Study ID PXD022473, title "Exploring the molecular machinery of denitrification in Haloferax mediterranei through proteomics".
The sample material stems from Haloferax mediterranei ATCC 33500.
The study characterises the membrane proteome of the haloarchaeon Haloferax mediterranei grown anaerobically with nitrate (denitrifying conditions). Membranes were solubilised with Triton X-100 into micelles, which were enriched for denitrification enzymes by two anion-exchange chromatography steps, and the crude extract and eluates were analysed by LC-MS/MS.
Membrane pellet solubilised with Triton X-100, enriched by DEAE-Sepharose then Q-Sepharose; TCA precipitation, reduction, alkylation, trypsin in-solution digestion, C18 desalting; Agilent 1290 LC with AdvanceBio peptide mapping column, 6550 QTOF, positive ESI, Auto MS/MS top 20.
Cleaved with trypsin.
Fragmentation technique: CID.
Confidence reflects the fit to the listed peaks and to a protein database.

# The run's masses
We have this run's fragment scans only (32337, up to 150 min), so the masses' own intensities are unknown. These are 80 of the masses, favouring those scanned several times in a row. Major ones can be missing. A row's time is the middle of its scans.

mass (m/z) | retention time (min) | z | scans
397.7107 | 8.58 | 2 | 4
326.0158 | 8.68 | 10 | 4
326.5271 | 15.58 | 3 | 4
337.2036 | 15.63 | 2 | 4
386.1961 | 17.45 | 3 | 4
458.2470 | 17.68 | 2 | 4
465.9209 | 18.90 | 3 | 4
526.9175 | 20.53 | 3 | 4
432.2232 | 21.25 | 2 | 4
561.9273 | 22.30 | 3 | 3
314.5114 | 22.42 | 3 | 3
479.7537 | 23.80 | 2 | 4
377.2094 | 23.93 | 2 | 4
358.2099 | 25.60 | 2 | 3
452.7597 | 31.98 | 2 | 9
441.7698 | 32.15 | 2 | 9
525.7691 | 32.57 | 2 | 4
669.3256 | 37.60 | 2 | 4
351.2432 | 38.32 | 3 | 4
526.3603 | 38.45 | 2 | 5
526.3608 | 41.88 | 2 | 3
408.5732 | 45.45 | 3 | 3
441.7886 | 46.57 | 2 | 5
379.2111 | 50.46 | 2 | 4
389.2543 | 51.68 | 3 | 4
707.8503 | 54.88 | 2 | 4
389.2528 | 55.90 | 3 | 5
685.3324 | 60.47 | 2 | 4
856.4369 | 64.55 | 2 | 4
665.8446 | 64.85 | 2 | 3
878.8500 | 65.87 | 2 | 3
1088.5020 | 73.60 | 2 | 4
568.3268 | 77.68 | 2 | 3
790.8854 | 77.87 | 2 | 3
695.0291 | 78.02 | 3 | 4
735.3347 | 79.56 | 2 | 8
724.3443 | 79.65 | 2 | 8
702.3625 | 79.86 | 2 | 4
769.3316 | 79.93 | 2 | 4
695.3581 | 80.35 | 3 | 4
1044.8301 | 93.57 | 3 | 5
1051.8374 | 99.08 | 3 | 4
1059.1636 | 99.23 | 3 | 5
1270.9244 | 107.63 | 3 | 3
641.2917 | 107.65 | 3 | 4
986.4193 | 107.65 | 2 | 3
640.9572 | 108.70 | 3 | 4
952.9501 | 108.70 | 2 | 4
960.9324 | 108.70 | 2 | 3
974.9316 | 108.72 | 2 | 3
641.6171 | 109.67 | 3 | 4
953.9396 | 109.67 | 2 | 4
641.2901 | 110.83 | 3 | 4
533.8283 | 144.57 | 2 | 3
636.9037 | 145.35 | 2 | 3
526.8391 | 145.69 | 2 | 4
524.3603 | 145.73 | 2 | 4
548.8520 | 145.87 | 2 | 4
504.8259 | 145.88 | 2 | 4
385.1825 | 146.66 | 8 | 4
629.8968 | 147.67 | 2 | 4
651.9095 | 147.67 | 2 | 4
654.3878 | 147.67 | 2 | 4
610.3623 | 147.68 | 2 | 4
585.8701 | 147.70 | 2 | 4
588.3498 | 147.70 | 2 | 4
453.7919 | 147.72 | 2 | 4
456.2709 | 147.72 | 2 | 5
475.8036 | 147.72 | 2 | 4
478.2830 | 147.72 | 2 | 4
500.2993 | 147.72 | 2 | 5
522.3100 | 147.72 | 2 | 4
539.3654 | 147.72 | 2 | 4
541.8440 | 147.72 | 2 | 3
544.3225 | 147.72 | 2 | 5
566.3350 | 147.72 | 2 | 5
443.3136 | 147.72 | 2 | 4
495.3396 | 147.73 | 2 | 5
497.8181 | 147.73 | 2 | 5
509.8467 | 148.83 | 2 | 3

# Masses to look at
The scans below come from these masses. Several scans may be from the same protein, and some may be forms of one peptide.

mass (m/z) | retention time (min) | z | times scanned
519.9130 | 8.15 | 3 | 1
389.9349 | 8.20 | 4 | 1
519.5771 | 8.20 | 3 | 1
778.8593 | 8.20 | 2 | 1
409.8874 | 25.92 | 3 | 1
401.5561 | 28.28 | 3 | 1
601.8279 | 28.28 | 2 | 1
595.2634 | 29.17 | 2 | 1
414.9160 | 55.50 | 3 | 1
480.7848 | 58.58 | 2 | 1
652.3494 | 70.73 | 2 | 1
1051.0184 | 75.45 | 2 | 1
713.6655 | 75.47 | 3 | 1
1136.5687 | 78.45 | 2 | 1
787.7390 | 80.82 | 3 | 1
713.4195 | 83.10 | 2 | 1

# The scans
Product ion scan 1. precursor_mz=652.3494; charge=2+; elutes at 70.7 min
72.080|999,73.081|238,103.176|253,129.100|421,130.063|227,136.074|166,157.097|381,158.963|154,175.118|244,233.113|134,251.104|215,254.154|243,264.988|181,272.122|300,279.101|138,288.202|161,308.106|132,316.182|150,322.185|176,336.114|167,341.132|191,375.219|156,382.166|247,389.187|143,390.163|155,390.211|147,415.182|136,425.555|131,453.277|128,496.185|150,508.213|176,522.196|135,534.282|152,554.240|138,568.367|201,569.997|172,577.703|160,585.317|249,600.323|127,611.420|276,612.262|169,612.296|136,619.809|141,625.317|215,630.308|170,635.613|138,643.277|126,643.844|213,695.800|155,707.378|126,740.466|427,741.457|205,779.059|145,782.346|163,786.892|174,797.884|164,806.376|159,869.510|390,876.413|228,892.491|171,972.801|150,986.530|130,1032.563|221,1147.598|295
Peak identities:
y1+	175.12
y2+	288.20
y5+	611.42
y6+	740.47
y7+	869.51
y8+	1032.56
y9+	1147.60
b2+	157.10
b3+	272.12
a2+	129.10
p-NH3++	643.84
imm V	72.08
imm Y	136.07
Candidate: GVDYEEPLILR (prob. 0.99)

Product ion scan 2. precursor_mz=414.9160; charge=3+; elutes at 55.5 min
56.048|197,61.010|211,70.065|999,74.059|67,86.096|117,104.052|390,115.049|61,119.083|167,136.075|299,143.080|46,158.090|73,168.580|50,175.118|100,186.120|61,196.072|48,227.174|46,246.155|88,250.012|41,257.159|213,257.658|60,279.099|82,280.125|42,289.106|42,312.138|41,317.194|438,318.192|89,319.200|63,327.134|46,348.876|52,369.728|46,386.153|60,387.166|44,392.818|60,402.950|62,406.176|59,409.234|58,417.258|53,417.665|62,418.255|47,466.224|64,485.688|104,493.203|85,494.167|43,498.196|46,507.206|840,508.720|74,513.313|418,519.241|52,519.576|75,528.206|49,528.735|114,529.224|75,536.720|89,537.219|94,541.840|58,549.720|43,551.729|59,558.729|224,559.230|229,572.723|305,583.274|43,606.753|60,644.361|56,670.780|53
Peak identities: nothing assigned
Candidate: no confident match

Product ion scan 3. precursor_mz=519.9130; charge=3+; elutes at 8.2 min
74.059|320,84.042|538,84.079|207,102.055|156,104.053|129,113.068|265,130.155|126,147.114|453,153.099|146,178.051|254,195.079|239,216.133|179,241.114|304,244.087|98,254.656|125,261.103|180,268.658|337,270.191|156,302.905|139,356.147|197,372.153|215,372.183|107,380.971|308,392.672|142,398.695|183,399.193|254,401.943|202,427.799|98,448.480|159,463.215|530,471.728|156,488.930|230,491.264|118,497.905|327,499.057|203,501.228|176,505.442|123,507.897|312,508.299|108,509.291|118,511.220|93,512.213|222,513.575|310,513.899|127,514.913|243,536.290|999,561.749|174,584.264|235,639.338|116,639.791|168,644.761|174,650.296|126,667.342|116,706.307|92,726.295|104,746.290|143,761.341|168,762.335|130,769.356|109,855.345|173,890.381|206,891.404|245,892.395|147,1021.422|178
Peak identities:
y1+	147.11
y1++	74.06
y6+	761.34
y7+	890.38
y8+	1021.42
y8++	511.22
b2+	270.19
b4+	536.29
b5+	667.34
b6++	398.70
b7++	463.22
b9++	584.26
y3-H2O+	372.18
y4-NH3+	501.23
b5-NH3+	650.30
b10-NH3++	639.79
a4+	508.30
a5+	639.34
p-H2O+++	513.58
p-NH3+++	513.90
internal-ENQ	372.15
imm K-NH3	84.08
imm E	102.06
imm M	104.05
b6++ M+1	399.19
Candidate: LREHMEENQQDK via the M+1 peak (prob. 0.98)

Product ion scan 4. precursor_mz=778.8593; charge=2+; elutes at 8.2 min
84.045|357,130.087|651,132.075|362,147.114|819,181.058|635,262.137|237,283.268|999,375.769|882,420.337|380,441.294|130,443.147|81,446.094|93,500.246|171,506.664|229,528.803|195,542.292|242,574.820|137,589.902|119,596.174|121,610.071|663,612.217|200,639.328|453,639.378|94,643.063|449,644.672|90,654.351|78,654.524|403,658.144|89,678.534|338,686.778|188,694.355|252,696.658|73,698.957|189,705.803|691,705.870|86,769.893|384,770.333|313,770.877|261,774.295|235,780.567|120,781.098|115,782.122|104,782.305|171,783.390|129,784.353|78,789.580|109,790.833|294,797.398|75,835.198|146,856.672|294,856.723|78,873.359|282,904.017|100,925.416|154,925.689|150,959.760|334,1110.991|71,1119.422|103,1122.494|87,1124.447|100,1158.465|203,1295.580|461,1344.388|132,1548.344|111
Peak identities:
y1+	147.11
y2+	262.14
y9+	1158.47
b7+	925.42
b10+	1295.58
b11++	705.80
y1-NH3+	130.09
y4-H2O+	500.25
y7-NH3+	873.36
p-NH3++	770.33
imm E-H2O	84.05
Candidate: LREHMEENQQDK (prob. 0.90)

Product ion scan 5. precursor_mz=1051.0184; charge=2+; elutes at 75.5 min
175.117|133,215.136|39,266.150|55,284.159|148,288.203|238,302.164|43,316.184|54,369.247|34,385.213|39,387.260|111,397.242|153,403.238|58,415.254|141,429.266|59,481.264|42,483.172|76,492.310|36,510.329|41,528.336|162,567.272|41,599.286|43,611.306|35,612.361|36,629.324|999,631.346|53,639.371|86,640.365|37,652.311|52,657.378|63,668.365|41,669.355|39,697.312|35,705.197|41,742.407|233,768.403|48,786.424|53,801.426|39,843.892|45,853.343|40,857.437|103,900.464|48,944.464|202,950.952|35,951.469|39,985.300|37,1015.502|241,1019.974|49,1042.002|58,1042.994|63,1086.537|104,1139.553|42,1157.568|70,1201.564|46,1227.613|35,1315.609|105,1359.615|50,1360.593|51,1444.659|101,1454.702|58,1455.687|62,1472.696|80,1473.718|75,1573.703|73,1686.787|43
Peak identities:
y1+	175.12
y2+	288.20
y5+	629.32
y6+	742.41
y7+	857.44
y8+	944.46
y11+	1201.56
y12+	1315.61
y13+	1444.66
y14+	1573.70
y15+	1686.79
y15++	843.89
y17++	950.95
b4+	415.25
b5+	528.34
b6+	657.38
b7+	786.42
b8+	900.46
b9+	1015.50
b10+	1086.54
b11+	1157.57
b13+	1359.62
b14+	1472.70
y3-H2O+	385.21
y5-H2O+	611.31
b3-H2O+	284.16
b4-H2O+	397.24
b5-H2O+	510.33
b6-H2O+	639.37
b7-H2O+	768.40
b11-H2O+	1139.55
b14-H2O+	1454.70
b14-NH3+	1455.69
a4+	387.26
p-H2O++	1042.00
internal-TTI	316.18
internal-TTIL	429.27
Candidate: VTTILEENDAASDLPEDLR (prob. 0.99)

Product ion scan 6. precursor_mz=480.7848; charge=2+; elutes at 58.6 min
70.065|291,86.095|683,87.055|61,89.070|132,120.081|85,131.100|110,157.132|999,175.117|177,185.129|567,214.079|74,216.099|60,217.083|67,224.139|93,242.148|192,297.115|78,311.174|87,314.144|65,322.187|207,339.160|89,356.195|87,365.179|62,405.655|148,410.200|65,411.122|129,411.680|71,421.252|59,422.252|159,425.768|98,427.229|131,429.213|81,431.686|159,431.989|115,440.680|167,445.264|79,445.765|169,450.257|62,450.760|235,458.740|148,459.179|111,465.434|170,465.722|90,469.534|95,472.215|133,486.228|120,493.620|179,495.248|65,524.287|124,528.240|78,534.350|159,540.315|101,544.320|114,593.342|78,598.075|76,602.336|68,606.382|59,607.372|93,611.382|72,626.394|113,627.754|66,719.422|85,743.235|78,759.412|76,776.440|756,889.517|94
Peak identities:
y1+	175.12
y2+	322.19
y3+	421.25
y4+	534.35
y6+	719.42
y7+	776.44
y8+	889.52
y8++	445.26
b2+	185.13
b3+	242.15
b4+	356.20
b5+	427.23
b6+	540.32
y7-NH3+	759.41
b3-H2O+	224.14
b4-NH3+	339.16
b5-NH3+	410.20
a2+	157.13
imm L/I	86.10
imm N	87.06
imm F	120.08
Candidate: AIGNALVFR (prob. 0.99)

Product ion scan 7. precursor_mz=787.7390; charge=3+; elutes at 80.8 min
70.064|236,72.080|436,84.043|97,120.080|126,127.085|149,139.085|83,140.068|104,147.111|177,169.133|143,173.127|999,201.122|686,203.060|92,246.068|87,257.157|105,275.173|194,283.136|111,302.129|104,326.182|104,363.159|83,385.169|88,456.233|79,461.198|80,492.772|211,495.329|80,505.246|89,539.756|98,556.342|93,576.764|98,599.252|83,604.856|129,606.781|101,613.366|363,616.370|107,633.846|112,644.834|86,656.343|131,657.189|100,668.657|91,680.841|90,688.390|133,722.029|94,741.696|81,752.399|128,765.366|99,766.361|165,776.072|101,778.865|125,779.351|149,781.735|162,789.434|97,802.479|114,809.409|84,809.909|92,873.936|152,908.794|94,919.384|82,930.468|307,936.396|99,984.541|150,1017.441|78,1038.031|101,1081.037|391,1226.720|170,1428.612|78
Peak identities:
y5+	616.37
y9+	984.54
y9++	492.77
y12++	633.85
y15++	809.41
y16++	873.94
y17++	930.47
y20++	1081.04
b2+	201.12
b4-H2O+	385.17
a2+	173.13
p-H2O+++	781.74
internal-PGQ	283.14
imm P	70.06
imm V	72.08
imm E-H2O	84.04
y15++ M+1	809.91
Candidate: TVSDVIEDITPGQPVGDQVTIR with a sodium ion in place of a proton (+21.982 Da) (unlocalised) (prob. 0.40); else none of these (prob. 0.60)

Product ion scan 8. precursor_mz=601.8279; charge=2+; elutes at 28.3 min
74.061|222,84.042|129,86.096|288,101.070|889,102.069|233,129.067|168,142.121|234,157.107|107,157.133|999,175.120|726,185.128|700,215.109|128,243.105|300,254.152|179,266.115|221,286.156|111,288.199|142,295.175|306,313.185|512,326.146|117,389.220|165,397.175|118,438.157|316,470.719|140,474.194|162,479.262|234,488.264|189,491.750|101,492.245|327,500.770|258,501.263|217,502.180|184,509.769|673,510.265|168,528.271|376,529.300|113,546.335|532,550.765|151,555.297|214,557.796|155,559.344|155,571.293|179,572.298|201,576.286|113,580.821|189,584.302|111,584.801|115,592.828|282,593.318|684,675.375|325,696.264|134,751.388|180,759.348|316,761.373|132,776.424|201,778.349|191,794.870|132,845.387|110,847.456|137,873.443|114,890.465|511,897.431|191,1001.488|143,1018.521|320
Peak identities:
y1+	175.12
y2+	288.20
y4+	546.34
y5+	675.38
y6+	776.42
y7+	890.47
y8+	1018.52
y8++	509.77
b2+	185.13
b3+	313.19
b5+	528.27
y1-H2O+	157.11
y4-NH3+	529.30
y7-NH3+	873.44
y8-NH3+	1001.49
y8-H2O++	500.77
y8-NH3++	501.26
y9-NH3++	557.80
b3-H2O+	295.18
b5-H2O+	510.27
b8-H2O+	897.43
a2+	157.13
p-H2O++	592.83
p-NH3++	593.32
internal-QN	243.11
imm T	74.06
imm L/I	86.10
imm Q	101.07
Candidate: ALQNTESK[Carbamyl]IR (prob. 0.85); else none of these (prob. 0.15)

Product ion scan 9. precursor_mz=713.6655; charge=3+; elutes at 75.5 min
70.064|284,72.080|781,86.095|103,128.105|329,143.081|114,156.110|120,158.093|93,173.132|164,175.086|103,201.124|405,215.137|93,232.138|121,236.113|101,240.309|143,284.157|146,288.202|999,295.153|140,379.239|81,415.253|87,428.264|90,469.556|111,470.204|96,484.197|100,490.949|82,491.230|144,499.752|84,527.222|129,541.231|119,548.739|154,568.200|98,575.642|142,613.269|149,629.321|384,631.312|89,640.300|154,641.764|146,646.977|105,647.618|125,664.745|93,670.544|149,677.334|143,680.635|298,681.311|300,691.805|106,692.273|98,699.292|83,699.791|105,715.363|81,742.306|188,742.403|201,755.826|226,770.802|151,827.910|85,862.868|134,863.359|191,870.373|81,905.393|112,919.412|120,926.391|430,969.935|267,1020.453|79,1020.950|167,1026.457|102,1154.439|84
Peak identities:
y2+	288.20
y5+	629.32
y6+	742.40
y15++	862.87
y16++	919.41
y16+++	613.27
y17++	969.94
y18++	1020.45
y18+++	680.64
b2+	201.12
b4+	415.25
y1-NH3+	158.09
y9-NH3++	499.75
b3-H2O+	284.16
a2+	173.13
imm P	70.06
imm V	72.08
imm L/I	86.10
y18++ M+1	1020.95
Candidate: VTTILEENDAASDLPEDLR + a calcium ion in place of two protons (+37.947 Da) (site open) (prob. 0.40); else none of these (prob. 0.60)

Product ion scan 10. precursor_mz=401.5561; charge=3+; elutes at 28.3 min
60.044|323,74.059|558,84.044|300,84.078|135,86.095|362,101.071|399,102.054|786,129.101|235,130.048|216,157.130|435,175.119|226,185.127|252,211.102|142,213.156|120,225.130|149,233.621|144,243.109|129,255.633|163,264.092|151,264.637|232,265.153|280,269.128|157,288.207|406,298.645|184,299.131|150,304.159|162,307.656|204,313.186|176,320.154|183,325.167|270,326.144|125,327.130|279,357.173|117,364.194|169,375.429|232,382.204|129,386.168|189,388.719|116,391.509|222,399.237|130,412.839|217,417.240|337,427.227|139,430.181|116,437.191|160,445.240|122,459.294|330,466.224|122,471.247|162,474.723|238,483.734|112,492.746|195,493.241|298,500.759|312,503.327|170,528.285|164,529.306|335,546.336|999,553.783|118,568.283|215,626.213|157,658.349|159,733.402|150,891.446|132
Same neutral mass as scan 8, at another charge and at about the same time. Recurring here: scan 8's b2+, b3+, y1+, y2+ and y4+.
Peak identities:
y1+	175.12
y2+	288.21
y4+	546.34
y6++	388.72
b2+	185.13
b3+	313.19
b4+	427.23
b5+	528.29
y4-NH3+	529.31
y4-NH3++	265.15
y5-NH3+	658.35
y8-H2O++	500.76
a2+	157.13
a4+	399.24
imm S	60.04
imm T	74.06
imm E-H2O	84.04
imm L/I	86.10
imm Q	101.07
imm E	102.05
Candidate: ALQNTESK[Carbamyl]IR (prob. 0.90)

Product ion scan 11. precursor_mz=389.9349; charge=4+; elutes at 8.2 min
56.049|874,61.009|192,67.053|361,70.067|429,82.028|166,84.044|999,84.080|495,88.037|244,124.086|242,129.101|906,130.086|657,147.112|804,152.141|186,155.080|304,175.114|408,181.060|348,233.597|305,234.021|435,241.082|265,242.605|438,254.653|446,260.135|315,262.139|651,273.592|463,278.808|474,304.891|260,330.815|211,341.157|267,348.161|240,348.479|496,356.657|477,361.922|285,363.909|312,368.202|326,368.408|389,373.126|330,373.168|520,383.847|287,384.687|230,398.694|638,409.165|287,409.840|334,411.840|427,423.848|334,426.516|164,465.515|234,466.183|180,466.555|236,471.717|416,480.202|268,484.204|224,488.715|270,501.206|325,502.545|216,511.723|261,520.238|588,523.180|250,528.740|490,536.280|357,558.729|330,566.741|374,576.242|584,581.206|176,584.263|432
Peak identities:
y1+	147.11
y2+	262.14
b6++	398.69
b8++	520.24
b9++	584.26
y1-H2O+	129.10
y1-NH3+	130.09
y3-NH3+	373.17
b4-NH3++	260.14
b8-NH3++	511.72
imm E-H2O	84.04
imm K-NH3	84.08
Candidate: LREHMEENQQDK (prob. 0.90)

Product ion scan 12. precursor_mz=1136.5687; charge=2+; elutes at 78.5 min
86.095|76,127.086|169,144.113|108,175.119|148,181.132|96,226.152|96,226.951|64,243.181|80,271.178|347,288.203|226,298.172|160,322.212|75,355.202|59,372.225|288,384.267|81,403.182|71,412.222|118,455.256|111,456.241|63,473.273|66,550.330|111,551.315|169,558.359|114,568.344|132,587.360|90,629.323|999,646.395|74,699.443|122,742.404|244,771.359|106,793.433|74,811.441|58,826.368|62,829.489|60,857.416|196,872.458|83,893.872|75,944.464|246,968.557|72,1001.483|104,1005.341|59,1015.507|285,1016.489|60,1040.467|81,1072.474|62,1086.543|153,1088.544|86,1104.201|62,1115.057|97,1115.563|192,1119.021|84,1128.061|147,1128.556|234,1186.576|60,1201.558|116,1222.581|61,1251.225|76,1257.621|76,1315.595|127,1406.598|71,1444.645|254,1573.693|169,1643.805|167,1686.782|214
Against scan 5, the neutral mass is about 171.10 Da heavier. The peaks in common include scan 5's y5+, y6+, y8+, y11+, y12+, y13+, y14+ and y15+. Moved by the same mass: that scan's b5+ to 699.44 (b6+ here), b9+ to 1186.58 (b10+ here), b10+ to 1257.62 (b11+ here), b14+ to 1643.81 (b15+ here).
Peak identities:
y1+	175.12
y2+	288.20
y5+	629.32
y6+	742.40
y8+	944.46
y9+	1015.51
y10+	1086.54
y11+	1201.56
y12+	1315.60
y13+	1444.65
y14+	1573.69
y15+	1686.78
y18++	1001.48
b2+	271.18
b3+	372.23
b4+	473.27
b6+	699.44
b10+	1186.58
b11+	1257.62
b15+	1643.81
b3-NH3+	355.20
b4-H2O+	455.26
b4-NH3+	456.24
b5-H2O+	568.34
b7-NH3+	811.44
a1+	144.11
a2+	243.18
p-NH3++	1128.06
imm L/I	86.10
p-NH3++ M+1	1128.56
Candidate: K[Carbamyl]VTTILEENDAASDLPEDLR (prob. 0.75); else [Carbamyl]-KVTTILEENDAASDLPEDLR (prob. 0.15)

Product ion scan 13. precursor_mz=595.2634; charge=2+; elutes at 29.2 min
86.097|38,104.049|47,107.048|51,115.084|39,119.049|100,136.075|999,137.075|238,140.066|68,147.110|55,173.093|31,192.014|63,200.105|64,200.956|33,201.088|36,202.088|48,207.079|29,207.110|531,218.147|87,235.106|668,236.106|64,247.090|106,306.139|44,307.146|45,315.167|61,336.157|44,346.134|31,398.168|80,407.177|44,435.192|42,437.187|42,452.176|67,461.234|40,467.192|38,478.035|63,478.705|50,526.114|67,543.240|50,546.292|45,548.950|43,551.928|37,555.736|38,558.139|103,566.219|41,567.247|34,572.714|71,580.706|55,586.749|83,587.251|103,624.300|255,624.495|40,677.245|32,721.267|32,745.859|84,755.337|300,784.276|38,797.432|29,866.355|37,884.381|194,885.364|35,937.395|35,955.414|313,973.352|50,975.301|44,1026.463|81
Peak identities:
y2+	218.15
y4+	461.23
y5+	624.30
y6+	755.34
y7+	884.38
y8+	955.41
y9+	1026.46
b2+	235.11
b4+	435.19
b5+	566.22
y3-NH3+	315.17
y7-H2O+	866.36
y8-H2O+	937.40
a2+	207.11
p-NH3++	586.75
internal-AE-CO	173.09
internal-AE	201.09
imm Y	136.08
p-NH3++ M+1	587.25
Candidate: YAAEMYENAK (prob. 0.99)

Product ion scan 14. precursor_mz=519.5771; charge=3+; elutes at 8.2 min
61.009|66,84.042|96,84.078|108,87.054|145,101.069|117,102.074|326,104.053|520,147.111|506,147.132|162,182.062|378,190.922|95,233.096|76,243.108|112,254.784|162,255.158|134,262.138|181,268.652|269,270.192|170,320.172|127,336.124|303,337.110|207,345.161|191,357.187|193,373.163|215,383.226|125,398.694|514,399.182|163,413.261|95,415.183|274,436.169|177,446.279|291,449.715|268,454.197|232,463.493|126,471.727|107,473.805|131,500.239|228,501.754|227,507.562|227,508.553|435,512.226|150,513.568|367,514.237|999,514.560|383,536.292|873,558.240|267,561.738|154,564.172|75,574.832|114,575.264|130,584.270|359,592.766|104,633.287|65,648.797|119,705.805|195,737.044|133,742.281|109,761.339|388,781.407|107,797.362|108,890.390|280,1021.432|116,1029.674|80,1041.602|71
Same neutral mass as scan 11, in a different charge state and at about the same time. Recurring here: that scan's b6++, b9++, y1+ and y2+.
Peak identities:
y1+	147.11
y2+	262.14
y6+	761.34
y7+	890.39
y8+	1021.43
b2+	270.19
b4+	536.29
b4++	268.65
b6++	398.69
b9++	584.27
b11++	705.81
y4-H2O+	500.24
b9-H2O++	575.26
p-H2O+++	513.57
imm N	87.05
imm Q	101.07
imm M	104.05
Candidate: LREHMEENQQDK (prob. 0.99)

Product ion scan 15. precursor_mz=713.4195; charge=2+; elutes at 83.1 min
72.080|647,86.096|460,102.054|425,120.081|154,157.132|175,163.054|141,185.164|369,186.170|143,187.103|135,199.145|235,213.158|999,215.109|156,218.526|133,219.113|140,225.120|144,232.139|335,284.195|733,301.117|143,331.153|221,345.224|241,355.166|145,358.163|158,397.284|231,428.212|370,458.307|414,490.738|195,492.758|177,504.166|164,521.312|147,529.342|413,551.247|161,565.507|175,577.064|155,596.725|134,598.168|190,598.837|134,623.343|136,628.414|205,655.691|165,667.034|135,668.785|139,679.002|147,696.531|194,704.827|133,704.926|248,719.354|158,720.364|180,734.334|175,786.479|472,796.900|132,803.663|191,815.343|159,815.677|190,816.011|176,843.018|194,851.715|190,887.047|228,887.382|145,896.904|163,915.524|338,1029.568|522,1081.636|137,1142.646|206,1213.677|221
Peak identities:
y2+	232.14
y3+	345.22
y4+	458.31
y5+	529.34
y6+	628.41
y8+	786.48
y9+	915.52
y10+	1029.57
y11+	1142.65
y12+	1213.68
b2+	213.16
b3+	284.20
b4+	397.28
b11+	1081.64
y12-NH3++	598.84
b6-NH3+	623.34
a2+	185.16
internal-ALNE	428.21
imm V	72.08
imm L/I	86.10
imm E	102.05
Candidate: VIALNESAVAILGR (prob. 0.90)

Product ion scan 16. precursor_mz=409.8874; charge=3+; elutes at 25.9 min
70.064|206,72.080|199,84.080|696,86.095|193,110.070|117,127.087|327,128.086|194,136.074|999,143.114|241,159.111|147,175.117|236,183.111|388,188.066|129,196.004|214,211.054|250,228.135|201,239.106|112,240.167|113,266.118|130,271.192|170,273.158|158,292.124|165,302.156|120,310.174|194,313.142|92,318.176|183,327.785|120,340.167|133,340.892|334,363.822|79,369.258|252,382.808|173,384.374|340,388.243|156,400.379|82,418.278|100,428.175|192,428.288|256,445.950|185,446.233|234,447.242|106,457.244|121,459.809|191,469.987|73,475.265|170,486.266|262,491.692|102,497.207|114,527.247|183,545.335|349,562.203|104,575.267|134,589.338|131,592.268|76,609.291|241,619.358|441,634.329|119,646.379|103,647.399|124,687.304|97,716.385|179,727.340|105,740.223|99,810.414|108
Peak identities:
y3+	318.18
y4+	446.23
y5+	609.29
b3+	369.26
b5+	619.36
b5++	310.17
y5-NH3+	592.27
b2-NH3++	127.09
imm V	72.08
imm K-NH3	84.08
imm L/I	86.10
imm Y	136.07
Candidate: RLVSYYQGNK (prob. 0.90)

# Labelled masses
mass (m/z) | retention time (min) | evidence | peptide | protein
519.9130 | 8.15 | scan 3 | LREHMEENQQDK via the M+1 peak | rps15P
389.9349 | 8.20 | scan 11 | LREHMEENQQDK | rps15P
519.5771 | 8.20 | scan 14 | LREHMEENQQDK | rps15P
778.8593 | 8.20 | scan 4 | LREHMEENQQDK | rps15P
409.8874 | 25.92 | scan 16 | RLVSYYQGNK | rps15P
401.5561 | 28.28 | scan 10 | ALQNTESK[Carbamyl]IR | rps15P
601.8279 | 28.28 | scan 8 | ALQNTESK[Carbamyl]IR | rps15P
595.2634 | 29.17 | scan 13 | YAAEMYENAK | ptsC
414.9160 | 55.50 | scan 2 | unlabelled | -
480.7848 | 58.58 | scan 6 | AIGNALVFR | histidine kinase (A0A4P8PAG3)
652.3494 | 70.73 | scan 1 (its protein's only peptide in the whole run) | GVDYEEPLILR | drg (rests on one peptide)
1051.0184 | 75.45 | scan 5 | VTTILEENDAASDLPEDLR | rps15P
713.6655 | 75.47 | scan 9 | VTTILEENDAASDLPEDLR and a calcium ion in place of two protons (+37.947 Da), position not fixed by the fragments (only a guess) | rps15P, if the peptide is right
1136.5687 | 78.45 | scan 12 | K[Carbamyl]VTTILEENDAASDLPEDLR (site uncertain) | rps15P
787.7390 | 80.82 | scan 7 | TVSDVIEDITPGQPVGDQVTIR and a sodium ion in place of a proton (+21.982 Da), position not fixed by the fragments (only a guess) | histidine kinase (A0A4P8PAG3), if the peptide is right
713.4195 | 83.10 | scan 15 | VIALNESAVAILGR | histidine kinase (A0A4P8PAG3)

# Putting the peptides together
- Scans 3, 4, 5, 8, 10, 11, 12, 14 and 16: 5 peptides of Small ribosomal subunit protein uS15 (rps15P, I3R3R6). These scans cover residues 74-93, 102-113 and 118-137 of its 155 residues. Scan 9 may belong here too.
- Scans 6 and 15: 2 peptides of histidine kinase (E6P09_06040, A0A4P8PAG3). These scans cover residues 274-287 and 339-347 of its 586 residues. Scan 7 may belong here too.